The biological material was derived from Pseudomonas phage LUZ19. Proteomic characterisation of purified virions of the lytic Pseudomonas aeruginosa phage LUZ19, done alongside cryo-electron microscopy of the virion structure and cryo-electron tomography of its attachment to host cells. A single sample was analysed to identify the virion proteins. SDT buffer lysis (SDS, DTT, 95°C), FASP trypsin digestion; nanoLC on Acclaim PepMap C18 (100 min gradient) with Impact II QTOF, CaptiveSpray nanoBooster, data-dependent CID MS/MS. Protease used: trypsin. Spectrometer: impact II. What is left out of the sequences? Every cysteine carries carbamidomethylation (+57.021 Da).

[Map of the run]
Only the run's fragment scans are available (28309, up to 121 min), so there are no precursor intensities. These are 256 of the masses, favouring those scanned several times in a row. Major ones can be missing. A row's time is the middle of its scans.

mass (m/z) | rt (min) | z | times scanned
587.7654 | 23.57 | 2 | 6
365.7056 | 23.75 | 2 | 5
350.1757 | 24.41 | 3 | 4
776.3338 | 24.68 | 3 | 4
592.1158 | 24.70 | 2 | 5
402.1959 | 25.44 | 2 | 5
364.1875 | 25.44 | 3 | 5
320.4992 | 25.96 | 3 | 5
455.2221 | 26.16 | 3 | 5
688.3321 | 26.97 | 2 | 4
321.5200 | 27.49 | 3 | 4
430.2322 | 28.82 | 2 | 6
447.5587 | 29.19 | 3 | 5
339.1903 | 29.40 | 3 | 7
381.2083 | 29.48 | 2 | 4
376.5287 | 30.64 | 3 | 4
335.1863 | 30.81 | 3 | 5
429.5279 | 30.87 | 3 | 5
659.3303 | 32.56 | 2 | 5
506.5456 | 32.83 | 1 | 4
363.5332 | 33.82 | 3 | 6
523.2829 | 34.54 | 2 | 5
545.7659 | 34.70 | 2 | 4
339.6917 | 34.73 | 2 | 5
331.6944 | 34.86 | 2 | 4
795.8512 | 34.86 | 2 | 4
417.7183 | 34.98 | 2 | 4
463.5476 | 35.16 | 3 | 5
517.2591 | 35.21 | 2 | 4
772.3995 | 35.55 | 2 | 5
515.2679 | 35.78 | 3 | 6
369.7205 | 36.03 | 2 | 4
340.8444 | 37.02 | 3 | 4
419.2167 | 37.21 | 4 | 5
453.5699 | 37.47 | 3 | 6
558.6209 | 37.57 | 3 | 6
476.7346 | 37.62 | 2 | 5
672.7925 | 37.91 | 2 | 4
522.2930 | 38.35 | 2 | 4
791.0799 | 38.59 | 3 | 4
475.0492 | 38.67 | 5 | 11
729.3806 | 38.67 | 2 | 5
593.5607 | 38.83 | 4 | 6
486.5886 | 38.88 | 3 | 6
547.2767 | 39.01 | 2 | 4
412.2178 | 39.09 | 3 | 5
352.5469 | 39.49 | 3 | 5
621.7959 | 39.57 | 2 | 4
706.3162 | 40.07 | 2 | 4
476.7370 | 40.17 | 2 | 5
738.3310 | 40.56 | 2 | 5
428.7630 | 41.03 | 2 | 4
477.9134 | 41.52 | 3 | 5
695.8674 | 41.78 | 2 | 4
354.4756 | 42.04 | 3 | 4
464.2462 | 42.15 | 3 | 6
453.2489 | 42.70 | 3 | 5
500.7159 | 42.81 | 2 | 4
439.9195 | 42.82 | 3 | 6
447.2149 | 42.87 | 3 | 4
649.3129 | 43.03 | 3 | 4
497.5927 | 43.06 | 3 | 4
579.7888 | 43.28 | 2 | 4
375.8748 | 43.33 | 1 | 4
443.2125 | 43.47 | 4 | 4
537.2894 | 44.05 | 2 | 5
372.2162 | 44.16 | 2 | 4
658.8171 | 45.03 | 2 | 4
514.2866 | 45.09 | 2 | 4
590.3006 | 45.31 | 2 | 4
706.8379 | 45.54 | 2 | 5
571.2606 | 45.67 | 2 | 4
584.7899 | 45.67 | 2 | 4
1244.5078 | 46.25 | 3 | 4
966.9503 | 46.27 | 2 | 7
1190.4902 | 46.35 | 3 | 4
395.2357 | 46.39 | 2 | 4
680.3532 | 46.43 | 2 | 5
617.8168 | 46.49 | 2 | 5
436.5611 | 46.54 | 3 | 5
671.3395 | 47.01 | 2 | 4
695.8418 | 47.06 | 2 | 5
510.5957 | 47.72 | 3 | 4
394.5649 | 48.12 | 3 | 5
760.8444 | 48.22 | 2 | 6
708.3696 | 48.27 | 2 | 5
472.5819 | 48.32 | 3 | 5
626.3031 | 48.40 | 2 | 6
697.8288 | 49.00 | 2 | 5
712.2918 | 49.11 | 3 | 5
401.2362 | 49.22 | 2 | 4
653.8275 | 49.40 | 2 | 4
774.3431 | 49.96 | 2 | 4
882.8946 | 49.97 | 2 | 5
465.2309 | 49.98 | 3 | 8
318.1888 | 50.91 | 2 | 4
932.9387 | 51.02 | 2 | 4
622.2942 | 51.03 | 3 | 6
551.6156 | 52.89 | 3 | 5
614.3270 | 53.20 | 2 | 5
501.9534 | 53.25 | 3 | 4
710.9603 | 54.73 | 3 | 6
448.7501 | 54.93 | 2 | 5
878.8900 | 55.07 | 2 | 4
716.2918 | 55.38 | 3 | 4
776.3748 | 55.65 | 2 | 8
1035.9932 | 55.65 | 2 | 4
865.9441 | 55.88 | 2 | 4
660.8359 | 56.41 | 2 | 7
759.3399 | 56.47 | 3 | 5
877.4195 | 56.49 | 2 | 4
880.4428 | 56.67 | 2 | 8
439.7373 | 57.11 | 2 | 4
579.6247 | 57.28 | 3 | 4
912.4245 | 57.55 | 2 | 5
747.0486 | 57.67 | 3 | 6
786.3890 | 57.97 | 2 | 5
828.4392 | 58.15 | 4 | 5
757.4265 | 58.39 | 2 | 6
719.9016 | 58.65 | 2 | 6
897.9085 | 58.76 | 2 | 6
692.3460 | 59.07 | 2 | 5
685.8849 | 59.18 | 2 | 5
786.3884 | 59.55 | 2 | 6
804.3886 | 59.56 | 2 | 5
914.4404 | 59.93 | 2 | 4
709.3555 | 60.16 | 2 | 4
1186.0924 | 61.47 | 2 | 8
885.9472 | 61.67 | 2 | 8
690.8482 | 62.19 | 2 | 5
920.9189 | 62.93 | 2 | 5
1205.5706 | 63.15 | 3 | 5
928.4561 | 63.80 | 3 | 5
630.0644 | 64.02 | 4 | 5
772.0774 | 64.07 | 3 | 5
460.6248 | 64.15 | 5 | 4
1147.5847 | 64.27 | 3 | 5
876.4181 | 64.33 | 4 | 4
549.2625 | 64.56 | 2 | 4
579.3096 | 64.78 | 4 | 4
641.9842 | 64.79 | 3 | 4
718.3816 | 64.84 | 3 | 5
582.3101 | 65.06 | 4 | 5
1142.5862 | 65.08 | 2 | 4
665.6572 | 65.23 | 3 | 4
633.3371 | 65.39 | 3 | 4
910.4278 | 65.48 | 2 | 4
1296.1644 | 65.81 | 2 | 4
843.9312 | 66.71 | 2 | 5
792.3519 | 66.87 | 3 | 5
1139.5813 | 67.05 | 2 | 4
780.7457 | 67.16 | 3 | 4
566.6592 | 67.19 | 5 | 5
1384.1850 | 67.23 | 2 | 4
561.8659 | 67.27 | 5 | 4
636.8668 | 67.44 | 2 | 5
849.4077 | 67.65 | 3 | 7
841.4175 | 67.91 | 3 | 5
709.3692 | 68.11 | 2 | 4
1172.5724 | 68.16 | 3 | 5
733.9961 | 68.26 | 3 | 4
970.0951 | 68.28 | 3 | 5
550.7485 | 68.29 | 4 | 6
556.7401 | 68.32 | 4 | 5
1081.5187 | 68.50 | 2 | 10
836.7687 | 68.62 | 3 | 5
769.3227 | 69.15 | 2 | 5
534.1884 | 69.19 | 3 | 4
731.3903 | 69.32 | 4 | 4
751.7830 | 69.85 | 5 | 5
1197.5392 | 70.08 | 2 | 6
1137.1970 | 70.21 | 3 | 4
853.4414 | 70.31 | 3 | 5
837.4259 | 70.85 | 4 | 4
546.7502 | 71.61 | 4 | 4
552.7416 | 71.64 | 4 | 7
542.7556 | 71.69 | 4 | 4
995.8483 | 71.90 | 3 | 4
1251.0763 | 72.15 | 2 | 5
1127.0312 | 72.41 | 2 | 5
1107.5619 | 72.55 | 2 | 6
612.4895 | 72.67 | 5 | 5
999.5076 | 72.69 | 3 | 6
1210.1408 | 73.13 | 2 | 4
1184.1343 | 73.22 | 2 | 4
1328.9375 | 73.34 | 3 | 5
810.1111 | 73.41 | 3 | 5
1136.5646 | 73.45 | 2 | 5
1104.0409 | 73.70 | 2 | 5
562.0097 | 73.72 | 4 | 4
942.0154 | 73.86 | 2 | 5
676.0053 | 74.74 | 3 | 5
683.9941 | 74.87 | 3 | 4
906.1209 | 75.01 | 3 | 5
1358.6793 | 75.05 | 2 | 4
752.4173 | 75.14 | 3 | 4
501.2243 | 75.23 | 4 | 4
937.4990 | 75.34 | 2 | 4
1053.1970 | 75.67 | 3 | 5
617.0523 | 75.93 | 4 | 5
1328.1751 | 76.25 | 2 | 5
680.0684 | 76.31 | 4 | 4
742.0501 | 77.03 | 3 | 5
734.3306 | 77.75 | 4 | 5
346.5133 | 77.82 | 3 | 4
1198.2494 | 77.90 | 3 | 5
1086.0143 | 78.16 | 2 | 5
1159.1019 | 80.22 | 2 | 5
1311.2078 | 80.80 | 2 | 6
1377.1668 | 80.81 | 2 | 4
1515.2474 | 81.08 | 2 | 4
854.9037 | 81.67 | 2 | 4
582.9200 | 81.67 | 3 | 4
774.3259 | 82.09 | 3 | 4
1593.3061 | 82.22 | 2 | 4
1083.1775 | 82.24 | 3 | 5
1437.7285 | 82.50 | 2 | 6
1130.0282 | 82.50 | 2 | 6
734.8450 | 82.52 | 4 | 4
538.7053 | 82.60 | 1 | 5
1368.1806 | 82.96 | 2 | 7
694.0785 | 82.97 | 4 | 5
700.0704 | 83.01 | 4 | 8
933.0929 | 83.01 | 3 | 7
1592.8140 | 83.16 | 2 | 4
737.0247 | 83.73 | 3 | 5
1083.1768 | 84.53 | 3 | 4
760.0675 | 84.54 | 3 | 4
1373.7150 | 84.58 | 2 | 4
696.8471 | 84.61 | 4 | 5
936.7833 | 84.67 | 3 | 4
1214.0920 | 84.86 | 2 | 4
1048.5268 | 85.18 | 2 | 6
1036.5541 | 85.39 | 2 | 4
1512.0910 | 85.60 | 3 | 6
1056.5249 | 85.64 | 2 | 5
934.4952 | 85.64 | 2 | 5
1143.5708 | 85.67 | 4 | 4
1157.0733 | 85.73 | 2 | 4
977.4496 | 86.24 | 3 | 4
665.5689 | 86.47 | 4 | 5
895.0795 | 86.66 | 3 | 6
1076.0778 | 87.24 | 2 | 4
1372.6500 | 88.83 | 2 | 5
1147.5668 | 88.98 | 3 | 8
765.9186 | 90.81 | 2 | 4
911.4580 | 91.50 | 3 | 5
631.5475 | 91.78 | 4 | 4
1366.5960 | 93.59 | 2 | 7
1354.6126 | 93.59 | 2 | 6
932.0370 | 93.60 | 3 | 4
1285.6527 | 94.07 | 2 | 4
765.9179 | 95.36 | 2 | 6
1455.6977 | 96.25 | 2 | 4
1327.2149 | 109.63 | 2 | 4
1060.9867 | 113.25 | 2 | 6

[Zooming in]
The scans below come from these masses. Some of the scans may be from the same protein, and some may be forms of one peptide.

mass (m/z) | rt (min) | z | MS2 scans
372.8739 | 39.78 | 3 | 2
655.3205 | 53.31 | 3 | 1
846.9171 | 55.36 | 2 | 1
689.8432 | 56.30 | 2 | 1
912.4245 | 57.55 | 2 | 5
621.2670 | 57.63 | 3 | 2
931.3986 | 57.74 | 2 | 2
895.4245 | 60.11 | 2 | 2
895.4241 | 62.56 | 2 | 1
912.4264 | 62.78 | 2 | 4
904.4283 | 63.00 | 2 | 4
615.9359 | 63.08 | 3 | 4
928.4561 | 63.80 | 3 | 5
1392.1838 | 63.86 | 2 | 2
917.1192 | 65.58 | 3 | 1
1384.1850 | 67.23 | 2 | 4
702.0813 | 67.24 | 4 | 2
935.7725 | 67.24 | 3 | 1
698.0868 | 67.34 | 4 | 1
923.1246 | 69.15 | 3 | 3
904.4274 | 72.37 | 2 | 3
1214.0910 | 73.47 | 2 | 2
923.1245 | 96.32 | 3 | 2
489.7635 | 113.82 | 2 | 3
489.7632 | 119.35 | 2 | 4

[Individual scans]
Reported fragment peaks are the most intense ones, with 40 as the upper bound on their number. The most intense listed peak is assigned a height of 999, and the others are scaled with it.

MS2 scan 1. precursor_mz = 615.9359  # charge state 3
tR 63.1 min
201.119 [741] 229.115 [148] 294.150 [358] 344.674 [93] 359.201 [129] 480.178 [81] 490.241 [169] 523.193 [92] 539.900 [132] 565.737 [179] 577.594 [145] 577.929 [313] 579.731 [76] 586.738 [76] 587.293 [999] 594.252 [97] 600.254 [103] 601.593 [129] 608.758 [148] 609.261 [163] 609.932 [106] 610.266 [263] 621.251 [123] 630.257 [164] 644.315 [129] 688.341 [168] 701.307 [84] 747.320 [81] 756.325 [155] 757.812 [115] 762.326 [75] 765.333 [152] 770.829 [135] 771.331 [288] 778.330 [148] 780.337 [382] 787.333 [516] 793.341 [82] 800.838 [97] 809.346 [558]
Fragment annotation:
ion	m/z
y3 +SPR	359.201
y4 +M	490.241
y5 +P	587.293
y5^2	294.150
y6 +T	688.341
y6^2	344.674
y15^2	809.346
y15^3	539.900
y16^3 +L	577.594
b2 +DL	229.115
a2	201.119
parent-H2O^3	609.932
Peptide candidates:
1. DLGDAVYSEGLTPMSPR, carrying a calcium ion in place of two protons (+37.947 Da) at an undetermined site 40%
Protein: Major capsid protein (gp32, A9J7B7), if the peptide is right

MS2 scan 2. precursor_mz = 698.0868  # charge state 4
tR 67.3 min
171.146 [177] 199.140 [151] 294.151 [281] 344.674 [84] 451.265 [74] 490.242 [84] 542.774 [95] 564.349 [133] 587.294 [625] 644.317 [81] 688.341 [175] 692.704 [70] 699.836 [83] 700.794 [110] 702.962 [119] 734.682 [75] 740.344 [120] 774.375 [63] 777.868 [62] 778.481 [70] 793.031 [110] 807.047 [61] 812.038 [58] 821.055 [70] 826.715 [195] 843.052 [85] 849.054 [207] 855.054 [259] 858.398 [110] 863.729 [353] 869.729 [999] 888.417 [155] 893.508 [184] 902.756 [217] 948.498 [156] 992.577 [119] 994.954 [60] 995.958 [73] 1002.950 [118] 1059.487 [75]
Fragment annotation:
ion	m/z
y4	490.242
y5 +P	587.294
y5^2	294.151
y6 +T	688.341
y6^2	344.674
b2 +VV	199.140
b18^2	994.954
a2	171.146
Peptide candidates:
1. VVETFIDRDLGDAVYSEGLTPMSPR + a sodium ion in place of a proton (+21.982 Da) (site open) 40%
Protein: Major capsid protein (gp32, A9J7B7), if the peptide is right

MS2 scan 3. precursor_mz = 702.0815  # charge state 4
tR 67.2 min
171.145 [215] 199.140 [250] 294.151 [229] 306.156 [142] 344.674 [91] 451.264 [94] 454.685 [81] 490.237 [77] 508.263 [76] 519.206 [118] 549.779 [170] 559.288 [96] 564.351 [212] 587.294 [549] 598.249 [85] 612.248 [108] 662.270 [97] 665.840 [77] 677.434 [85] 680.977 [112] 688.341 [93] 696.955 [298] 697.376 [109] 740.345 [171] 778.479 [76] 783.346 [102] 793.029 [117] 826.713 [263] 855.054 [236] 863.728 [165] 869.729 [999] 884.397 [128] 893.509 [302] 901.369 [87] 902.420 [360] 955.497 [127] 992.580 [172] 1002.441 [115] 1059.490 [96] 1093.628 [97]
Fragment annotation:
ion	m/z
y4	490.237
y5 +P	587.294
y5^2	294.151
y6 +T	688.341
y6^2	344.674
y21^3	793.029
y22^3 +T	826.713
y23^3 +E	869.729
b2 +VV	199.140
b19^2	1059.490
Peptide candidates:
1. VVETFIDRDLGDAVYSEGLTPMSPR plus a calcium ion in place of two protons (+37.947 Da), site not determined 40%
Protein: Major capsid protein (gp32, A9J7B7), if the peptide is right

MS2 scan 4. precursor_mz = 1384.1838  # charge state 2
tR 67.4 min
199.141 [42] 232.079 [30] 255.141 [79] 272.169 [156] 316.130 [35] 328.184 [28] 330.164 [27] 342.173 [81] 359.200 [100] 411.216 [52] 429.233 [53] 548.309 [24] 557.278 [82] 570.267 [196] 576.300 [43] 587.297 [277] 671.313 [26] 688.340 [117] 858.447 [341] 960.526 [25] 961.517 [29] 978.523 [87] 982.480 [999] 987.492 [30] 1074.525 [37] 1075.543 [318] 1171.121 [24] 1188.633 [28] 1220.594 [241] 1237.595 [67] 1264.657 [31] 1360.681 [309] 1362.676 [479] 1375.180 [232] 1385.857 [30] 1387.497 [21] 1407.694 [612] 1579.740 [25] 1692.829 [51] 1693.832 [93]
Fragment annotation:
ion	m/z
y2 +PR	272.169
y3 +S	359.200
y5 +PM	587.297
y6 +T	688.340
y8 +GL	858.447
y9 +E	987.492
y10 +S	1074.525
y11 +Y	1237.595
y13 +AV	1407.694
y15 +GD	1579.740
y16 +L	1692.829
y18^2 +RD	982.480
y22^2	1220.594
b2 +VV	199.141
b3 +E	328.184
b4 +T	429.233
b5 +F	576.300
b8 +IDR	960.526
b9 +D	1075.543
b10 +L	1188.633
b12 +GD	1360.681
b15 +AVY	1693.832
y2-NH3	255.141
y3-NH3	342.173
y5-NH3	570.267
y6-NH3	671.313
b4-H2O	411.216
a5	548.309
parent-H2O^2	1375.180
int. PMS	316.130
int. VET	330.164
Peptide candidates:
1. VVETFIDRDLGDAVYSEGLTPMSPR 99%
Protein: Major capsid protein (gp32, A9J7B7)

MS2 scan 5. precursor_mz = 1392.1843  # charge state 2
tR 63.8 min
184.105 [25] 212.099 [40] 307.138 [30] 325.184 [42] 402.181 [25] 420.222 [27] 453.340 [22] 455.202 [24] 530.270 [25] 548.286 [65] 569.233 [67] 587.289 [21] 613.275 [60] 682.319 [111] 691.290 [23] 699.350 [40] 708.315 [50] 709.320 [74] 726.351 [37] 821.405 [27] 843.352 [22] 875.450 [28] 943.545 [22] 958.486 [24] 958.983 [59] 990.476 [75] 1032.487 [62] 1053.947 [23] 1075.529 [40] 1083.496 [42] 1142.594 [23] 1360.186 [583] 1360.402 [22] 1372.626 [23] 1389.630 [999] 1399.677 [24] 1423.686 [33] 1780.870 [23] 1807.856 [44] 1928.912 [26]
Compared with scan 4, this peptide measures about 16.00 Da heavier. Shared peaks include scan 4's b9. Moved by the same mass, divided by the ion's charge: scan 4's y13 to 1423.686, y18^2 to 990.476.
Fragment annotation:
ion	m/z
y13	1423.686
y18^2	990.476
b9	1075.529
b16	1780.870
parent-CH4SO^2	1360.186
Peptide candidates:
1. VVETFIDRDLGDAVYSEGLTPM(+15.99)SPR 60%
Protein: Major capsid protein (gp32, A9J7B7), if the peptide is right

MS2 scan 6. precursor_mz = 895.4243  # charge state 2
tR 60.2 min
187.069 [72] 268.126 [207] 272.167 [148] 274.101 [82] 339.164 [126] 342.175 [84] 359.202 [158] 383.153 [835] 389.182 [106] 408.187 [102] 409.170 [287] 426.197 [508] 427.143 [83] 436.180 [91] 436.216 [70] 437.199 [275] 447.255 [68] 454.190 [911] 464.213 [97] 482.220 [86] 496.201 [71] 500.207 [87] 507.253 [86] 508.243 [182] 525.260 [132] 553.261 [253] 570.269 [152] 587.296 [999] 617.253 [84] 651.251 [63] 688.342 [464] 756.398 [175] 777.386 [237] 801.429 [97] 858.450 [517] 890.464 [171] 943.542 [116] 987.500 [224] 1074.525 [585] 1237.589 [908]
Against scan 4, this peptide measures about 977.52 Da lighter. Shared peaks include scan 4's y2, y3, y5, y6, y8, y9, y10 and y11. Shifted by that mass: that scan's b12 to 383.153 (b4 here).
Fragment annotation:
ion	m/z
y2 +PR	272.167
y3 +S	359.202
y5 +PM	587.296
y6 +T	688.342
y7 +L	801.429
y8 +G	858.450
y9 +E	987.500
y10 +S	1074.525
y11 +Y	1237.589
b3 +D(-18.01)LG	268.126
b4 +D	383.153
b5 +A	454.190
b6 +V	553.261
y3-NH3	342.175
y5-NH3	570.269
b5-H2O	436.180
a5	426.197
int. DA	187.069
int. SEG	274.101
Peptide candidates:
1. D(-18.01)LGDAVYSEGLTPMSPR 70%
2. DLGD(-18.01)AVYSEGLTPMSPR 15%
Protein: Major capsid protein (gp32, A9J7B7)

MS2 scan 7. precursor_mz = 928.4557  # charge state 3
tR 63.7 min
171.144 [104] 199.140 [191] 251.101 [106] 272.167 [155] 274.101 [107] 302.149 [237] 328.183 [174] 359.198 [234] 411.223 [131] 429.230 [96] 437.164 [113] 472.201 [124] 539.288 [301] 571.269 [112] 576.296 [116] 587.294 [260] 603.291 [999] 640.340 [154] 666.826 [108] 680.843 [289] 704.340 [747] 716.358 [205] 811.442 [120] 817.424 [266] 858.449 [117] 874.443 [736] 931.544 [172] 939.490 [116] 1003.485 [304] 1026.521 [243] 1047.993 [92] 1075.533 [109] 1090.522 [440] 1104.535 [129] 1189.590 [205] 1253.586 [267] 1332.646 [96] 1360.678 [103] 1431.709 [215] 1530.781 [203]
Compared with scan 4, this peptide measures about 15.99 Da heavier. Shared peaks include scan 4's b3, b4, b5, b9, b12, y2 and y3. Moved by the same mass: scan 4's y5 to 603.291, y6 to 704.340, y8 to 874.443, y9 to 1003.485, y10 to 1090.522.
Fragment annotation:
ion	m/z
y2 +PR	272.167
y3 +S	359.198
y5 +PM(+15.99)	603.291
y5^2	302.149
y6 +T	704.340
y7 +L	817.424
y8 +G	874.443
y9 +E	1003.485
y10 +S	1090.522
y11 +Y	1253.586
y19^2	1047.993
y20^2 +I	1104.535
b3 +VVE	328.183
b4 +T	429.230
b5 +F	576.296
b9	1075.533
b12 +LGD	1360.678
b12^2	680.843
b13 +A	1431.709
b13^2	716.358
b14 +V	1530.781
y6-CH4SO	640.340
y9-CH4SO	939.490
y10-CH4SO	1026.521
y11-CH4SO	1189.590
b4-H2O	411.223
int. YS	251.101
int. SEG	274.101
int. YSEG	437.164
Peptide candidates:
1. VVETFIDRDLGDAVYSEGLTPM(+15.99)SPR 98%
Protein: Major capsid protein (gp32, A9J7B7)

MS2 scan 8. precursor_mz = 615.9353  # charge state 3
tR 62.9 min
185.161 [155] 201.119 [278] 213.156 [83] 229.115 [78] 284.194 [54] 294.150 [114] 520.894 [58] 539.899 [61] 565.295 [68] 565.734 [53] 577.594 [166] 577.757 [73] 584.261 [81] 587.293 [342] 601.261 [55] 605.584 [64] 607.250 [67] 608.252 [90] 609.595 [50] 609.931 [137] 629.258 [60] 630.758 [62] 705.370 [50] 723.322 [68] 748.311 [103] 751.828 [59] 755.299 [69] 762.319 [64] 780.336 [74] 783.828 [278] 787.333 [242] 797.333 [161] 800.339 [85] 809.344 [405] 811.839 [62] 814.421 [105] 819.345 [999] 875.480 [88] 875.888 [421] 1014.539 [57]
Fragment annotation: no assignments
Peptide candidates: unassigned

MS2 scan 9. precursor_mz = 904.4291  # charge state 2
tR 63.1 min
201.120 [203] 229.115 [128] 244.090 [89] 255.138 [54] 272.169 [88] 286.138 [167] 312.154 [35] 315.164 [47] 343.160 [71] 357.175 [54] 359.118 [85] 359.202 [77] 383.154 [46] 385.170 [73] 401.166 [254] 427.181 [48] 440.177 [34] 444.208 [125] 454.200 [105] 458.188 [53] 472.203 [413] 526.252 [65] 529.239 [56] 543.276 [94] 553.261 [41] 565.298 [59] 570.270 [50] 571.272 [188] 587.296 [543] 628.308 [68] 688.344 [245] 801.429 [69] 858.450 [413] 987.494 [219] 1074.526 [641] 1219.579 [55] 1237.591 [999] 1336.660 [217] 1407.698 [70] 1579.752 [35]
Against scan 4, this peptide measures about 959.51 Da lighter. Recurring here: scan 4's y5, y6, y8, y9, y10, y11, y13 and y15. Moved by the same mass: that scan's b12 to 401.166 (b4 here).
Fragment annotation:
ion	m/z
y2 +PR	272.169
y3 +S	359.202
y5 +PM	587.296
y6 +T	688.344
y7 +L	801.429
y8 +G	858.450
y9 +E	987.494
y10 +S	1074.526
y11 +Y	1237.591
y12 +V	1336.660
y13 +A	1407.698
y15 +GD	1579.752
b2 +DL	229.115
b3 +G	286.138
b4 +D	401.166
b5 +A	472.203
b6 +V	571.272
y5-NH3	570.270
y11-H2O	1219.579
b4-H2O	383.154
b5-H2O	454.200
b6-H2O	553.261
a2	201.120
a5	444.208
a6	543.276
int. GDAV	343.160
int. LGDA	357.175
Peptide candidates:
1. DLGDAVYSEGLTPMSPR 99%
Protein: Major capsid protein (gp32, A9J7B7)

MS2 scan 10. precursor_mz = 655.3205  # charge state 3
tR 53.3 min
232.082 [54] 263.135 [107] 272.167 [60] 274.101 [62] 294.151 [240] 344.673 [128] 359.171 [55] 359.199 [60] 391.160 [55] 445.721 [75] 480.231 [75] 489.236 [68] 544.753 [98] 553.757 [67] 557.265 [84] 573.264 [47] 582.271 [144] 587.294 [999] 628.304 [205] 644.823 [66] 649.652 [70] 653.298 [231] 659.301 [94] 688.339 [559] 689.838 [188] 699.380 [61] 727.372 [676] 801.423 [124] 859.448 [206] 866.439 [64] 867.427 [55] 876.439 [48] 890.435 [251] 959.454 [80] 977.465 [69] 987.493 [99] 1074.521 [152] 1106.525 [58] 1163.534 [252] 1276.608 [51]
Relative to scan 9, this peptide measures about 156.10 Da heavier. Shared peaks include scan 9's y2, y3, y5, y6, y7, y9 and y10. Moved by the same mass: scan 9's b4 to 557.265 (b5 here), b5 to 628.304 (b6 here), b6 to 727.372 (b7 here).
Fragment annotation:
ion	m/z
y2 +PR	272.167
y3 +S	359.199
y5 +PM	587.294
y5^2	294.151
y6 +T	688.339
y6^2	344.673
y7 +L	801.423
y9 +EG	987.493
y10 +S	1074.521
b5	557.265
b6 +A	628.304
b7 +V	727.372
b8 +Y	890.435
b8^2	445.721
b9 +S	977.465
b9^2	489.236
b10 +E	1106.525
b10^2	553.757
b11 +G	1163.534
b11^2	582.271
b12 +L	1276.608
b9-H2O	959.454
b9-H2O^2	480.231
b10-H2O^2	544.753
b11-H2O^2	573.264
a7	699.380
parent-NH3^3	649.652
int. SEG	274.101
Peptide candidates:
1. RDLGDAVYSEGLTPMSPR 99%
Protein: Major capsid protein (gp32, A9J7B7)

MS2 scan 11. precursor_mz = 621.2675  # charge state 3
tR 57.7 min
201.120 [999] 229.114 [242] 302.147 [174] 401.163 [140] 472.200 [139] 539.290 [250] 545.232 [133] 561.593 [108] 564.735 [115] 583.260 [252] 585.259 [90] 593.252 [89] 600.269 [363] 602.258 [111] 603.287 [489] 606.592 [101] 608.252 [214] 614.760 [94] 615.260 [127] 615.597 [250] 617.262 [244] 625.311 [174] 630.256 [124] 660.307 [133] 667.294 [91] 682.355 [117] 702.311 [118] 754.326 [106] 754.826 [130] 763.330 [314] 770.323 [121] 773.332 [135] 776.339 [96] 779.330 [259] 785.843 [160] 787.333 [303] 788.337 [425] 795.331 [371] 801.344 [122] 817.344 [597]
Fragment annotation:
ion	m/z
y5	603.287
y5^2	302.147
y10^2	564.735
y15^2	817.344
y15^3	545.232
b2 +DL	229.114
b4 +GD	401.163
b5 +A	472.200
y5-CH4SO	539.290
a2	201.120
parent-H2O^3	615.260
parent-NH3^3	615.597
Peptide candidates:
1. DLGDAVYSEGLTPM(+15.99)SPR with a calcium ion in place of two protons (+37.947 Da) (unlocalised) 40%
Protein: Major capsid protein (gp32, A9J7B7), if the peptide is right

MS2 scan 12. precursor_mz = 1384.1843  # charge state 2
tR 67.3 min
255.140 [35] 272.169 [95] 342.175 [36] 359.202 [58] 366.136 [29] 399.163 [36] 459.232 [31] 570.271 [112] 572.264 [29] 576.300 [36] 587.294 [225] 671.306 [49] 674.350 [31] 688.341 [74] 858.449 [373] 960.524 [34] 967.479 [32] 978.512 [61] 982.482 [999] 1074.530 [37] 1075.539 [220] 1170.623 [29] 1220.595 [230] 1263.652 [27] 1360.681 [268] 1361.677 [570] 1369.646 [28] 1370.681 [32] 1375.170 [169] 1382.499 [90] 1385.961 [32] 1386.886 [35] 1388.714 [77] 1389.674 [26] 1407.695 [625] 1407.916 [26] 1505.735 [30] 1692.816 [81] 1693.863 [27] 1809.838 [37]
Same precursor as scan 4 and at about the same time. The peaks in common include that scan's y5, y6, y8, y10, y13, y16, y18^2 and y22^2.
Fragment annotation:
ion	m/z
y2 +PR	272.169
y3 +S	359.202
y5 +PM	587.294
y6 +T	688.341
y8 +GL	858.449
y10 +SE	1074.530
y13 +AVY	1407.695
y16 +LGD	1692.816
y18^2 +RD	982.482
y22^2	1220.595
b5	576.300
b8 +IDR	960.524
b9 +D	1075.539
b12 +LGD	1360.681
b15 +AVY	1693.863
y2-NH3	255.140
y3-NH3	342.175
y5-NH3	570.271
y6-NH3	671.306
y13-H2O	1389.674
b10-H2O	1170.623
parent-H2O^2	1375.170
Peptide candidates:
1. VVETFIDRDLGDAVYSEGLTPMSPR 99%
Protein: Major capsid protein (gp32, A9J7B7)

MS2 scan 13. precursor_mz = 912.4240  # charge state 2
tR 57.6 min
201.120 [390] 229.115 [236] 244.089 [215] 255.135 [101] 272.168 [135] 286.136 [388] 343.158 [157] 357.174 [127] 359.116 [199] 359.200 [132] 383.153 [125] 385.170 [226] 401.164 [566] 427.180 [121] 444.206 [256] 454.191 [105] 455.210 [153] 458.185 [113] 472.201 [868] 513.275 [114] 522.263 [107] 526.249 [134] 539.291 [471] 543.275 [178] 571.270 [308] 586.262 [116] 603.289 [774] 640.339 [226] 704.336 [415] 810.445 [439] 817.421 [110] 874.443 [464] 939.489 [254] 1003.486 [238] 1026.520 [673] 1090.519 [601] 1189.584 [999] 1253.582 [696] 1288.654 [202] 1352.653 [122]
Relative to scan 9, this peptide measures about 15.99 Da heavier. The peaks in common include that scan's b2, b3, b4, b5, b6, y2 and y3. Moved by the same mass: scan 9's y5 to 603.289, y6 to 704.336, y7 to 817.421, y8 to 874.443, y9 to 1003.486.
Fragment annotation:
ion	m/z
y2 +PR	272.168
y3 +S	359.200
y5 +PM(+15.99)	603.289
y6 +T	704.336
y7 +L	817.421
y8 +G	874.443
y9 +E	1003.486
y10 +S	1090.519
y11 +Y	1253.582
y12 +V	1352.653
b2 +DL	229.115
b3 +G	286.136
b4 +D	401.164
b5 +A	472.201
b6 +V	571.270
y5-CH4SO	539.291
y5-NH3	586.262
y6-CH4SO	640.339
y8-CH4SO	810.445
y9-CH4SO	939.489
y10-CH4SO	1026.520
y11-CH4SO	1189.584
y12-CH4SO	1288.654
b4-H2O	383.153
b5-H2O	454.191
a2	201.120
a5	444.206
a6	543.275
int. GDAV	343.158
int. LGDA	357.174
Peptide candidates:
1. DLGDAVYSEGLTPM(+15.99)SPR 98%
Protein: Major capsid protein (gp32, A9J7B7)

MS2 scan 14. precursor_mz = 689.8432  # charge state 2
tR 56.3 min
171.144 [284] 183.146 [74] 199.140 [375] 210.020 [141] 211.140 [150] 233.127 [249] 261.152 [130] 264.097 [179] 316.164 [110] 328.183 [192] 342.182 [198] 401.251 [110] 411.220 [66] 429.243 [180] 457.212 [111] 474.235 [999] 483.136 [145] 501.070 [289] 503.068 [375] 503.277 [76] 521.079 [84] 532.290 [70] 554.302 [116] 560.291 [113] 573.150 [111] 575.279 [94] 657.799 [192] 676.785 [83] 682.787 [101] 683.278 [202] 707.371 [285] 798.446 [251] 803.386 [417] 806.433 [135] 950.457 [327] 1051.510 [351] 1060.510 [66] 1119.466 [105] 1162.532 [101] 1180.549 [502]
Fragment annotation:
ion	m/z
y5	575.279
y7 +ID	803.386
y8 +F	950.457
y9 +T	1051.510
y10 +E	1180.549
b3 +VVE	328.183
b4 +T	429.243
y10-H2O	1162.532
b4-H2O	411.220
int. FIDR	532.290
Peptide candidates:
1. VVETFIDRDLGD 90%
Protein: Major capsid protein (gp32, A9J7B7)

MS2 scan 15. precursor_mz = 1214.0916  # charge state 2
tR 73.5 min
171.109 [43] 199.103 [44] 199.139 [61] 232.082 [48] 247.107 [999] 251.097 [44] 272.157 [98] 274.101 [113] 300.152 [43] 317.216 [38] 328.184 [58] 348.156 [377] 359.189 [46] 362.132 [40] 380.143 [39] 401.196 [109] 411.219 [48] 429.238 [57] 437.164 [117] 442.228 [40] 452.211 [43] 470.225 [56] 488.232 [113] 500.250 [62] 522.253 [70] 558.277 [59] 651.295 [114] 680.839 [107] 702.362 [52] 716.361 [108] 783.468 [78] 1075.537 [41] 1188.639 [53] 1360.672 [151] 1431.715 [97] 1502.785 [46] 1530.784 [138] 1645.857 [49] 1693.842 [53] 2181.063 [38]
Compared with scan 4, the neutral mass is about 340.18 Da lighter. Shared peaks include scan 4's b3, b4, b9, b10, b12 and b15. Moved by the same mass: scan 4's y5 to 247.107 (y2 here), y6 to 348.156 (y3 here).
Fragment annotation:
ion	m/z
y2 +PM	247.107
y3 +T	348.156
b3 +VVE	328.184
b4 +T	429.238
b9	1075.537
b10 +L	1188.639
b12 +GD	1360.672
b12^2	680.839
b13 +A	1431.715
b13^2	716.361
b14 +V	1530.784
b15 +Y	1693.842
b20	2181.063
y5-H2O	500.250
b4-H2O	411.219
a14	1502.785
int. SEG	274.101
int. EGL	300.152
int. YSE-H2O	362.132
int. YSE	380.143
int. YSEG	437.164
Peptide candidates:
1. VVETFIDRDLGDAVYSEGLTPM 90%
Protein: Major capsid protein (gp32, A9J7B7)

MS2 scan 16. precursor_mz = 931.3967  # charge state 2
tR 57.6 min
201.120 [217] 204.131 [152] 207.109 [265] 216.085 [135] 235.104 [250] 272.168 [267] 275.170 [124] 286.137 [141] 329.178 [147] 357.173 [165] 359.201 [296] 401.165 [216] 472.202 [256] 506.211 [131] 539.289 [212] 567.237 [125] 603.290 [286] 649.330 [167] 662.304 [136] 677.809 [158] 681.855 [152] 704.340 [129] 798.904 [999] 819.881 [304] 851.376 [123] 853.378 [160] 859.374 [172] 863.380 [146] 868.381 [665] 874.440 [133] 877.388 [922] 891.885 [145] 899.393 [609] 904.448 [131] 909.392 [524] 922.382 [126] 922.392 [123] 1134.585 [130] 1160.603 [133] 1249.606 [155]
Against scan 13, the neutral mass is about 37.95 Da heavier. The peaks in common include scan 13's b3, b4, b5, y2, y3, y5, y6 and y8.
Fragment annotation:
ion	m/z
y2 +PR	272.168
y3 +S	359.201
y5 +PM(+15.99)	603.290
y6 +T	704.340
y8 +GL	874.440
b3 +DLG	286.137
b4 +D	401.165
b5 +A	472.202
y5-CH4SO	539.289
a2	201.120
parent-CH4SO^2	899.393
parent-H2O^2	922.392
int. LGDA	357.173
Peptide candidates:
1. DLGDAVYSEGLTPM(+15.99)SPR + a calcium ion in place of two protons (+37.947 Da) (site open) 90%
Protein: Major capsid protein (gp32, A9J7B7)

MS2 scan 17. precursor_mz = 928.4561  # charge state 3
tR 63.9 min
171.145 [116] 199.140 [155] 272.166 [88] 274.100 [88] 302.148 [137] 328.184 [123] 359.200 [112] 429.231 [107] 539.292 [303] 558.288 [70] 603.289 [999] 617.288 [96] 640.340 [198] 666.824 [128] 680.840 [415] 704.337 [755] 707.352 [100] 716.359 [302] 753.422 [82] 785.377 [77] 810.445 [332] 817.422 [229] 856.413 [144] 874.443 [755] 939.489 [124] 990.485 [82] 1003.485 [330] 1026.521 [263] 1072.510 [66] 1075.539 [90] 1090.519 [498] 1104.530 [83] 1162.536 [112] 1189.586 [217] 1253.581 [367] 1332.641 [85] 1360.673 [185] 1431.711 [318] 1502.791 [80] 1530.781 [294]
Same precursor as scan 7 and at about the same time. The peaks in common include that scan's y5^2, y6, y7, y8, y9, y10, y11 and y20^2.
Fragment annotation:
ion	m/z
y3 +SPR	359.200
y5 +PM(+15.99)	603.289
y5^2	302.148
y6 +T	704.337
y7 +L	817.422
y8 +G	874.443
y9 +E	1003.485
y10 +S	1090.519
y11 +Y	1253.581
y18^2	990.485
y20^2 +ID	1104.530
b2 +VV	199.140
b3 +E	328.184
b4 +T	429.231
b9	1075.539
b12 +LGD	1360.673
b12^2	680.840
b13 +A	1431.711
b13^2	716.359
b14 +V	1530.781
y5-CH4SO	539.292
y6-CH4SO	640.340
y7-CH4SO	753.422
y8-CH4SO	810.445
y9-CH4SO	939.489
y10-CH4SO	1026.521
y10-H2O	1072.510
y11-CH4SO	1189.586
b5-H2O	558.288
b13-H2O^2	707.352
a14	1502.791
int. SEG	274.100
Peptide candidates:
1. VVETFIDRDLGDAVYSEGLTPM(+15.99)SPR 99%
Protein: Major capsid protein (gp32, A9J7B7)

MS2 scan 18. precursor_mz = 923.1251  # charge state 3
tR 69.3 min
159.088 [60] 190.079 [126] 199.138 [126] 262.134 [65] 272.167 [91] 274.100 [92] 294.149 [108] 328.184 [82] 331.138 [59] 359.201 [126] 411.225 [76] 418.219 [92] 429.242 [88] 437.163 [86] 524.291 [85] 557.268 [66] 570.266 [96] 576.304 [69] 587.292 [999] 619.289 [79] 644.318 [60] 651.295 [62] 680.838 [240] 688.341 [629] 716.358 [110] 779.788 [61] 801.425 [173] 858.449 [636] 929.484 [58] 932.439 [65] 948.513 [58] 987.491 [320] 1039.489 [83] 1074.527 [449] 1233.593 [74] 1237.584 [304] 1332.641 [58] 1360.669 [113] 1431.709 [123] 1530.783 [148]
Same neutral mass as scan 4, in a different charge state, but 2 min later. Recurring here: that scan's y2, y3, y5, y6, y8, y9, y10 and y11.
Fragment annotation:
ion	m/z
y2 +PR	272.167
y3 +S	359.201
y5 +PM	587.292
y5^2	294.149
y6 +T	688.341
y7 +L	801.425
y8 +G	858.449
y9 +E	987.491
y10 +S	1074.527
y11 +Y	1237.584
y11^2	619.289
b3 +VVE	328.184
b4 +T	429.242
b5 +F	576.304
b12	1360.669
b12^2	680.838
b13 +A	1431.709
b13^2	716.358
b14 +V	1530.783
y5-NH3	570.266
b4-H2O	411.225
int. SEG	274.100
int. YSEG	437.163
Peptide candidates:
1. VVETFIDRDLGDAVYSEGLTPMSPR 99%
Protein: Major capsid protein (gp32, A9J7B7)

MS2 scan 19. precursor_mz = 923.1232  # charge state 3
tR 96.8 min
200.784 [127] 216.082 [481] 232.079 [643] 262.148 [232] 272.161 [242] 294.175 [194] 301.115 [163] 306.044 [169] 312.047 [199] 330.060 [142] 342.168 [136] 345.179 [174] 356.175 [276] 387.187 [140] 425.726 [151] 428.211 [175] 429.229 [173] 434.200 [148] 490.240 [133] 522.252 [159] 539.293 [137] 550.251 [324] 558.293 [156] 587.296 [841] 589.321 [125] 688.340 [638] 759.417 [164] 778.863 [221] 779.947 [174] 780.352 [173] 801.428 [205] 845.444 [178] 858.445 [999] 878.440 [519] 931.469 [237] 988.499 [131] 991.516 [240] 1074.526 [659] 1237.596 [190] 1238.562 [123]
The same neutral mass as scan 4, in a different charge state, but 29 min later. The peaks in common include that scan's b4, y5, y6, y8, y10 and y11.
Fragment annotation:
ion	m/z
y4	490.240
y5 +P	587.296
y6 +T	688.340
y7 +L	801.428
y8 +G	858.445
y10 +SE	1074.526
y11 +Y	1237.596
b4	429.229
b5-H2O	558.293
int. GLT	272.161
int. SEGL	387.187
Peptide candidates:
1. VVETFIDRDLGDAVYSEGLTPMSPR 90%
Protein: Major capsid protein (gp32, A9J7B7)

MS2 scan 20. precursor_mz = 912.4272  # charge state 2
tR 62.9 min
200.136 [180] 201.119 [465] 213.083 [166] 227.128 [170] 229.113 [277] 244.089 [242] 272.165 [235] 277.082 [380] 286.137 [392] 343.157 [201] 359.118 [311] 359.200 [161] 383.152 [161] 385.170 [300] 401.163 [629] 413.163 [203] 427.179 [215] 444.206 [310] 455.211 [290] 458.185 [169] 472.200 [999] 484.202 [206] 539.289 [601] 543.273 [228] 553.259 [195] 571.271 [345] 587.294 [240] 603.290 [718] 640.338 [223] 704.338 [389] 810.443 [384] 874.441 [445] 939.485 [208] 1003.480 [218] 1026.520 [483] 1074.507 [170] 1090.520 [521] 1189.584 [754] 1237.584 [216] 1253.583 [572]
Same precursor as scan 13, but 5 min later. Recurring here: that scan's b6, y3, y5, y6, y8, y9, y10 and y11.
Fragment annotation:
ion	m/z
y3 +SPR	359.200
y5 +PM(+15.99)	603.290
y6 +T	704.338
y8 +GL	874.441
y9 +E	1003.480
y10 +S	1090.520
y11 +Y	1253.583
b3 +DLG	286.137
b4 +D	401.163
b5 +A	472.200
b6 +V	571.271
y5-CH4SO	539.289
y6-CH4SO	640.338
y8-CH4SO	810.443
y9-CH4SO	939.485
y10-CH4SO	1026.520
y11-CH4SO	1189.584
b4-H2O	383.152
b6-H2O	553.259
a5	444.206
a6	543.273
int. GDAV	343.157
Peptide candidates:
1. DLGDAVYSEGLTPM(+15.99)SPR 98%
Protein: Major capsid protein (gp32, A9J7B7)

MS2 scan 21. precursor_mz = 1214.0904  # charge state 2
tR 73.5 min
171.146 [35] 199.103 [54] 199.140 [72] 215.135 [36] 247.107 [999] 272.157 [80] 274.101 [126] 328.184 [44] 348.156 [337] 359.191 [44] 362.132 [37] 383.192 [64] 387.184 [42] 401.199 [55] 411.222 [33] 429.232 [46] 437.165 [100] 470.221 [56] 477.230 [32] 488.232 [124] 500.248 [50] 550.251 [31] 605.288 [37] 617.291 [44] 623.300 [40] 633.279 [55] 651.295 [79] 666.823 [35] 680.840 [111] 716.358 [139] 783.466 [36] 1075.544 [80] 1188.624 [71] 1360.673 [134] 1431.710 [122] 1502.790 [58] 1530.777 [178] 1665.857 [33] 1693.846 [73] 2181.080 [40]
The same precursor as scan 15 and at about the same time. Shared peaks include that scan's b12^2, b13, b13^2, b14, b15, b20, y2 and y3.
Fragment annotation:
ion	m/z
y2 +PM	247.107
y3 +T	348.156
b2 +VV	199.140
b3 +E	328.184
b4 +T	429.232
b9	1075.544
b10 +L	1188.624
b12 +GD	1360.673
b12^2	680.840
b13 +A	1431.710
b13^2	716.358
b14 +V	1530.777
b15 +Y	1693.846
b20	2181.080
y5-H2O	500.248
b4-H2O	411.222
a2	171.146
a14	1502.790
a15	1665.857
int. SEG	274.101
int. YSEG	437.165
int. VETF	477.230
Peptide candidates:
1. VVETFIDRDLGDAVYSEGLTPM 99%
Protein: Major capsid protein (gp32, A9J7B7)

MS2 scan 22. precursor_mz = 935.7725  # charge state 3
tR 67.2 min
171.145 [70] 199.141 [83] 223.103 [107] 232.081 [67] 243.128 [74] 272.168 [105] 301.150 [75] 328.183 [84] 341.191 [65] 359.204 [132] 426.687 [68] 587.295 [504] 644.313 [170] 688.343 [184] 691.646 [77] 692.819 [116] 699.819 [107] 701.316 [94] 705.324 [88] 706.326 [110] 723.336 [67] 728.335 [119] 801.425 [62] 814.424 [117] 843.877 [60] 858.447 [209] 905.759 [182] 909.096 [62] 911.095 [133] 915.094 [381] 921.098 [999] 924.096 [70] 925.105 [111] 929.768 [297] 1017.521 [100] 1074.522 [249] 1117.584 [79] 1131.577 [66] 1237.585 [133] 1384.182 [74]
Fragment annotation:
ion	m/z
y2 +PR	272.168
y3 +S	359.204
y5 +PM	587.295
y6 +T	688.343
y7 +L	801.425
y8 +G	858.447
y10 +SE	1074.522
y11 +Y	1237.585
b2 +VV	199.141
b3 +E	328.183
b12^2	699.819
y3-H2O	341.191
parent-H2O^3	929.768
Peptide candidates:
1. VVETFIDRDLGDAVYSEGLTPMSPR + a calcium ion in place of two protons (+37.947 Da) (site open) 40%
Protein: Major capsid protein (gp32, A9J7B7), if the peptide is right

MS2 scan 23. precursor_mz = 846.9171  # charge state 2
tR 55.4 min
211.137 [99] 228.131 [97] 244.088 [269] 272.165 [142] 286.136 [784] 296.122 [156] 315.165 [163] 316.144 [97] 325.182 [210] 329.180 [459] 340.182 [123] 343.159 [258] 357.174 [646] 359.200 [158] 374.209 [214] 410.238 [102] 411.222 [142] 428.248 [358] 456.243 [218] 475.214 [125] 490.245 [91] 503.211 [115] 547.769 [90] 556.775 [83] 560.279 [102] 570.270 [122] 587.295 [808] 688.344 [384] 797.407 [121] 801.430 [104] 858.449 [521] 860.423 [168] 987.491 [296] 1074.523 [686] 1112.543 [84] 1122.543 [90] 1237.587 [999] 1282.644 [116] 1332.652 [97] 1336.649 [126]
Compared with scan 9, the neutral mass is about 115.02 Da lighter. The peaks in common include that scan's y5, y6, y7, y8, y9, y10, y11 and y12. Shifted by that mass: scan 9's b4 to 286.136 (b3 here), b5 to 357.174 (b4 here), b6 to 456.243 (b5 here).
Fragment annotation:
ion	m/z
y3 +SPR	359.200
y4 +M	490.245
y5 +P	587.295
y6 +T	688.344
y7 +L	801.430
y8 +G	858.449
y9 +E	987.491
y10 +S	1074.523
y11 +Y	1237.587
y12 +V	1336.649
b3 +LGD	286.136
b4 +A	357.174
b5 +V	456.243
y5-NH3	570.270
a4	329.180
a5	428.248
int. GDAV	343.159
Peptide candidates:
1. LGDAVYSEGLTPMSPR 99%
Protein: Major capsid protein (gp32, A9J7B7)

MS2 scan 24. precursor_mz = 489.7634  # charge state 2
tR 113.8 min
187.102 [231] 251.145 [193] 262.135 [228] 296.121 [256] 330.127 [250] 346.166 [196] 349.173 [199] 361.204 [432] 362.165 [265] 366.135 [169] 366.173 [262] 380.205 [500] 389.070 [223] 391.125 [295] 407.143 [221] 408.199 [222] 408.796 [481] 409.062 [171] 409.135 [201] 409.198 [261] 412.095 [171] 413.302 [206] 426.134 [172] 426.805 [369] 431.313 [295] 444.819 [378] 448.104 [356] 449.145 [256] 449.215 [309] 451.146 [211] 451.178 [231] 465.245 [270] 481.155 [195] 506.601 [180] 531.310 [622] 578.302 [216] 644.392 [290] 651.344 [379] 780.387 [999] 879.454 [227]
Fragment annotation:
ion	m/z
y5	651.344
y6 +E	780.387
y7 +V	879.454
Peptide candidates:
1. VVETFIDR 90%
Protein: Major capsid protein (gp32, A9J7B7)

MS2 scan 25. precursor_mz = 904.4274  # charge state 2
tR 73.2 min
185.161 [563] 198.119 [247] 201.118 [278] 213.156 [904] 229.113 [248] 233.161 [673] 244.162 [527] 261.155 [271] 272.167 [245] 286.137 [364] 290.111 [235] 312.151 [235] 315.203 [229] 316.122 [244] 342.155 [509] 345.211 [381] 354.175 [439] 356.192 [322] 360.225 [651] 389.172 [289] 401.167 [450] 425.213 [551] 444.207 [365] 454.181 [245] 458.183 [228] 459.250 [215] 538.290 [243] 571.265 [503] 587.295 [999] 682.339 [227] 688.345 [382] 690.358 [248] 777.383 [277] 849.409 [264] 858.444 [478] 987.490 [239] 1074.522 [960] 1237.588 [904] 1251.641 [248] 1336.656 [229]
Same precursor as scan 9, but 10 min later. Shared peaks include scan 9's y2, y5, y6, y8, y9, y10, y11 and y12.
Fragment annotation:
ion	m/z
y2 +PR	272.167
y5 +PMS	587.295
y6 +T	688.345
y8 +GL	858.444
y9 +E	987.490
y10 +S	1074.522
y11 +Y	1237.588
y12 +V	1336.656
b3 +DLG	286.137
b4 +D	401.167
b6 +AV	571.265
Peptide candidates:
1. DLGDAVYSEGLTPMSPR 99%
Protein: Major capsid protein (gp32, A9J7B7)

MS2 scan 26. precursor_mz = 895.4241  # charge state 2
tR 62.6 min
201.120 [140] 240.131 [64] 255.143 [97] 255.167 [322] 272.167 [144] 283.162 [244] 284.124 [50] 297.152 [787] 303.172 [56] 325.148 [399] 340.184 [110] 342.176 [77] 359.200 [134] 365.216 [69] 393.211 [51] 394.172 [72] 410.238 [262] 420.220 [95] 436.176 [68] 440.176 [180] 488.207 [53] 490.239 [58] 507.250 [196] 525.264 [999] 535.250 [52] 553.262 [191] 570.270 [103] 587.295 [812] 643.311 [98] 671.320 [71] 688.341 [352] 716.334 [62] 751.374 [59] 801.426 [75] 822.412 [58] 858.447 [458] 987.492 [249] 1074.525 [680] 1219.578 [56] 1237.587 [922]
Fragment annotation:
ion	m/z
y2 +PR	272.167
y3 +S	359.200
y4 +M	490.239
y5 +P	587.295
y6 +T	688.341
y7 +L	801.426
y8 +G	858.447
y9 +E	987.492
y10 +S	1074.525
y11 +Y	1237.587
b6	553.262
b7 +Y	716.334
y2-NH3	255.143
y3-NH3	342.176
y5-NH3	570.270
y6-NH3	671.320
y11-H2O	1219.578
b5-H2O	436.176
b6-H2O	535.250
a3	240.131
a6	525.264
Peptide candidates:
1. D(-18.01)LGDAVYSEGLTPMSPR 45%
2. DLGD(-18.01)AVYSEGLTPMSPR 45%
Protein: Major capsid protein (gp32, A9J7B7)

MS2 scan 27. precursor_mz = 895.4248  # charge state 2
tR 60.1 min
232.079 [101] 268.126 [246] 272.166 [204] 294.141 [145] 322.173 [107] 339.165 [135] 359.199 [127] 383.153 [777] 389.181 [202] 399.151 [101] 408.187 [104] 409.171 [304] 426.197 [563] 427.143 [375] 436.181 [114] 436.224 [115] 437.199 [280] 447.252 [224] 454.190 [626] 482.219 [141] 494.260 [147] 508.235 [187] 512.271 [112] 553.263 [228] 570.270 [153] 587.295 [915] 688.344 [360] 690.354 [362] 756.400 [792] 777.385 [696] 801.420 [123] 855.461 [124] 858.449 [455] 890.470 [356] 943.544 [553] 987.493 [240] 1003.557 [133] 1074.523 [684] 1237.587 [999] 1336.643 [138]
Relative to scan 25, this peptide measures about 18.01 Da lighter. Recurring here: scan 25's y5, y6, y8, y9, y10, y11 and y12. Moved by the same mass: scan 25's b3 to 268.126, b4 to 383.153, b6 to 553.263.
Fragment annotation:
ion	m/z
y3 +SPR	359.199
y5 +PM	587.295
y6 +T	688.344
y7 +L	801.420
y8 +G	858.449
y9 +E	987.493
y9^2	494.260
y10 +S	1074.523
y11 +Y	1237.587
y12 +V	1336.643
b3 +D(-18.01)LG	268.126
b4 +D	383.153
b5 +A	454.190
b6 +V	553.263
y5-NH3	570.270
b5-H2O	436.181
a5	426.197
Peptide candidates:
1. D(-18.01)LGDAVYSEGLTPMSPR 70%
2. DLGD(-18.01)AVYSEGLTPMSPR 15%
Protein: Major capsid protein (gp32, A9J7B7)

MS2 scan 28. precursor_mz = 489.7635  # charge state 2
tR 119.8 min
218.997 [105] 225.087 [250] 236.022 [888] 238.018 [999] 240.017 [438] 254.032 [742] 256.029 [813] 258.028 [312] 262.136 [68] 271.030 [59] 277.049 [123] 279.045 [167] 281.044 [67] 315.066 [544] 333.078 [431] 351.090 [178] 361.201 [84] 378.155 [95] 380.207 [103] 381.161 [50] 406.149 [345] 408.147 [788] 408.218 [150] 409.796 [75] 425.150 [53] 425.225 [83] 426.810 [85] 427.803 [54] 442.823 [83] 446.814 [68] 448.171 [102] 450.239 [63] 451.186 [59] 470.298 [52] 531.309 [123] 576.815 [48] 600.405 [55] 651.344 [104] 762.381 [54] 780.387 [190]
Fragment annotation:
ion	m/z
y5	651.344
y6 +E	780.387
y6-H2O	762.381
Peptide candidates:
1. VVETFIDR 90%
Protein: Major capsid protein (gp32, A9J7B7)

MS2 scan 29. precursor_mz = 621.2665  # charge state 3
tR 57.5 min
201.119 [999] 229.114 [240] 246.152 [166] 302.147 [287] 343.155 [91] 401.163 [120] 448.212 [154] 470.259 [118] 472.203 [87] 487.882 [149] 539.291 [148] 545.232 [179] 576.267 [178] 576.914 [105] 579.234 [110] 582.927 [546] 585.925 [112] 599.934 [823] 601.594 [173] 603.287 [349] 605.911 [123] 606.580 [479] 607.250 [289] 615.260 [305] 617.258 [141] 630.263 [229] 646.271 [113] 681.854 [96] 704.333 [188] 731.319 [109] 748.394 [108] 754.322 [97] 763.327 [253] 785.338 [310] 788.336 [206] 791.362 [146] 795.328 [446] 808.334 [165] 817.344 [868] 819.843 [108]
Fragment annotation:
ion	m/z
y5	603.287
y5^2	302.147
y6 +T	704.333
y11^2	646.271
y13^2 +AV	731.319
y15^2 +GD	817.344
y15^3	545.232
y16^3 +L	582.927
b2 +DL	229.114
b4 +GD	401.163
b5 +A	472.203
y5-CH4SO	539.291
y15-CH4SO^2	785.338
y15-H2O^2	808.334
a2	201.119
parent-CH4SO^3	599.934
parent-H2O^3	615.260
Peptide candidates:
1. DLGDAVYSEGLTPM(+15.99)SPR, carrying a calcium ion in place of two protons (+37.947 Da) at an undetermined site 40%
Protein: Major capsid protein (gp32, A9J7B7), if the peptide is right

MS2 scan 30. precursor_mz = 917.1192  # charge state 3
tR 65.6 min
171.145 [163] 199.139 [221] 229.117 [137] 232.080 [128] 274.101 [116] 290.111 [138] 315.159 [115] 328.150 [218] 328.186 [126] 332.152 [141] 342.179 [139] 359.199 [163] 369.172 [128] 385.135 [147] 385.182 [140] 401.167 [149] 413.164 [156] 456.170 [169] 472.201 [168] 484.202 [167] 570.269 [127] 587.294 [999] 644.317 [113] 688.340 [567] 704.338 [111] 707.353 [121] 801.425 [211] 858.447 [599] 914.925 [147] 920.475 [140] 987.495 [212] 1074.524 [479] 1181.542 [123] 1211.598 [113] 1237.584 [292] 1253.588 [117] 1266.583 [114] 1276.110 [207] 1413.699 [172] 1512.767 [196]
Fragment annotation:
ion	m/z
y3 +SPR	359.199
y5 +PM	587.294
y6 +T	688.340
y7 +L	801.425
y8 +G	858.447
y9 +E	987.495
y10 +S	1074.524
y11 +Y	1237.584
y13^2 +AV	704.338
y22^2	1211.598
y23^2 +E	1276.110
b3 +VVE	328.186
b13	1413.699
b13^2	707.353
b14 +V	1512.767
y3-NH3	342.179
y5-NH3	570.269
int. VE	229.117
int. SEG	274.101
Peptide candidates:
1. VVETFIDRD(-18.01)LGDAVYSEGLTPMSPR 25%
2. VVETFID(-18.01)RDLGDAVYSEGLTPMSPR 25%
3. VVETFIDRDLGD(-18.01)AVYSEGLTPMSPR 25%
4. VVET(-18.01)FIDRDLGDAVYSEGLTPMSPR 10%
Protein: Major capsid protein (gp32, A9J7B7)

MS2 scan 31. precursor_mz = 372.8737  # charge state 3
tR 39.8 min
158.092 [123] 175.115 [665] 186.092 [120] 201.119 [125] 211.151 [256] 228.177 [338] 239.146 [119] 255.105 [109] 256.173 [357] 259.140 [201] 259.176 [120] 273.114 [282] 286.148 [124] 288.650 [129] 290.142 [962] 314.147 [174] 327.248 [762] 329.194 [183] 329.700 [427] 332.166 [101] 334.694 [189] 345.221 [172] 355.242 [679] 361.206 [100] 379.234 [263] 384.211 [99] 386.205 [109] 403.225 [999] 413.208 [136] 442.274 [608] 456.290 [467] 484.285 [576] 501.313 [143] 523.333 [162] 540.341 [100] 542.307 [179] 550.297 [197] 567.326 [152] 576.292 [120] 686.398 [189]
Fragment annotation:
ion	m/z
y1 +R	175.115
y2 +D	290.142
y3 +I	403.225
y4 +F	550.297
b2 +RV	256.173
b3 +V	355.242
b4 +E	484.285
b5 +T(-18.01)	567.326
y1-NH3	158.092
y2-NH3	273.114
y3-NH3	386.205
b2-NH3	239.146
a2	228.177
a3	327.248
a4	456.290
Peptide candidates:
1. RVVET(-18.01)FIDR 90%
Protein: Major capsid protein (gp32, A9J7B7)

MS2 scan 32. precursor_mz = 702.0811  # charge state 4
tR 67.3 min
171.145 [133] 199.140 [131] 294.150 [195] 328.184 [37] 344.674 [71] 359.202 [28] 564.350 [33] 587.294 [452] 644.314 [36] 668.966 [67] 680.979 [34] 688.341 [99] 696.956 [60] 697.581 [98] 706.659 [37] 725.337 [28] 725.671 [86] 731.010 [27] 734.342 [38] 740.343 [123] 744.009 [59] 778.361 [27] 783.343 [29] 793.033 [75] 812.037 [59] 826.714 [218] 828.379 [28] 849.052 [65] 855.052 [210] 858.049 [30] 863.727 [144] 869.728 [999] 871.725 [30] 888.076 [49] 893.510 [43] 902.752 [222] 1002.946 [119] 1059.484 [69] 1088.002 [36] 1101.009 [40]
Fragment annotation:
ion	m/z
y3 +SPR	359.202
y5 +PM	587.294
y5^2	294.150
y6 +T	688.341
y6^2	344.674
y20^3	744.009
y21^3 +F	793.033
y22^3 +T	826.714
y23^3 +E	869.728
y24^3 +V	902.752
b2 +VV	199.140
b3 +E	328.184
b18^2	1002.946
b19^2 +L	1059.484
b20-H2O^2	1101.009
parent-H2O^4	697.581
Peptide candidates:
1. VVETFIDRDLGDAVYSEGLTPMSPR with a calcium ion in place of two protons (+37.947 Da); the site is not settled 40%
Protein: Major capsid protein (gp32, A9J7B7), if the peptide is right

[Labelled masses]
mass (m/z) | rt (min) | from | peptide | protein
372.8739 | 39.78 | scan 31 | RVVET(-18.01)FIDR | gp32
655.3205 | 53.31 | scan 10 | RDLGDAVYSEGLTPMSPR | gp32
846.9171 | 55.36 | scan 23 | LGDAVYSEGLTPMSPR | gp32
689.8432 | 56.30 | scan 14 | VVETFIDRDLGD | gp32
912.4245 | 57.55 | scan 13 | DLGDAVYSEGLTPM(+15.99)SPR | gp32
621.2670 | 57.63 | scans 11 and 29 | DLGDAVYSEGLTPM(+15.99)SPR, carrying a calcium ion in place of two protons (+37.947 Da) at an undetermined site (only a guess) | gp32, if the peptide is right
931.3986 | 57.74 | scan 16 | DLGDAVYSEGLTPM(+15.99)SPR and a calcium ion in place of two protons (+37.947 Da), position not fixed by the fragments | gp32
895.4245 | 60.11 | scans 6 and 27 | D(-18.01)LGDAVYSEGLTPMSPR (site uncertain) | gp32
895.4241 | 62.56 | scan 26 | D(-18.01)LGDAVYSEGLTPMSPR (site uncertain) | gp32
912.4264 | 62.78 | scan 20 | DLGDAVYSEGLTPM(+15.99)SPR | gp32
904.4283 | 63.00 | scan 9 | DLGDAVYSEGLTPMSPR | gp32
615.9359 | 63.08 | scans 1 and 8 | DLGDAVYSEGLTPMSPR, carrying a calcium ion in place of two protons (+37.947 Da) at an undetermined site (only a guess) | gp32, if the peptide is right
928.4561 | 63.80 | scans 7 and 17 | VVETFIDRDLGDAVYSEGLTPM(+15.99)SPR | gp32
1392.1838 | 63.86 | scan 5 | VVETFIDRDLGDAVYSEGLTPM(+15.99)SPR (uncertain) | gp32, if the peptide is right
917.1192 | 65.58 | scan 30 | VVETFIDRD(-18.01)LGDAVYSEGLTPMSPR (site uncertain) | gp32
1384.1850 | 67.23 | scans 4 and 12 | VVETFIDRDLGDAVYSEGLTPMSPR | gp32
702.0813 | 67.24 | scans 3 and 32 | VVETFIDRDLGDAVYSEGLTPMSPR, carrying a calcium ion in place of two protons (+37.947 Da) at an undetermined site (only a guess) | gp32, if the peptide is right
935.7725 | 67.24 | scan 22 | VVETFIDRDLGDAVYSEGLTPMSPR with a calcium ion in place of two protons (+37.947 Da) (unlocalised) (only a guess) | gp32, if the peptide is right
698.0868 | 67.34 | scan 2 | VVETFIDRDLGDAVYSEGLTPMSPR with a sodium ion in place of a proton (+21.982 Da); the site is not settled (only a guess) | gp32, if the peptide is right
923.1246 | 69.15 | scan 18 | VVETFIDRDLGDAVYSEGLTPMSPR | gp32
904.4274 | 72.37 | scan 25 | DLGDAVYSEGLTPMSPR | gp32
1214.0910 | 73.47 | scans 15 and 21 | VVETFIDRDLGDAVYSEGLTPM | gp32
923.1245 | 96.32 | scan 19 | VVETFIDRDLGDAVYSEGLTPMSPR | gp32
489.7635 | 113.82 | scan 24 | VVETFIDR | gp32
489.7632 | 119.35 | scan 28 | VVETFIDR | gp32

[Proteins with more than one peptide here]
- Scans 4, 6, 7, 9, 10, 12, 13, 14, 15, 16, 17, 18, 19, 20, 21, 23, 24, 25, 26, 27, 28, 30 and 31: 8 peptides of Major capsid protein (gp32, A9J7B7). These scans cover residues 178-203 of its 335 residues. Scans 1, 2, 3, 5, 11, 22, 29 and 32 may belong here too.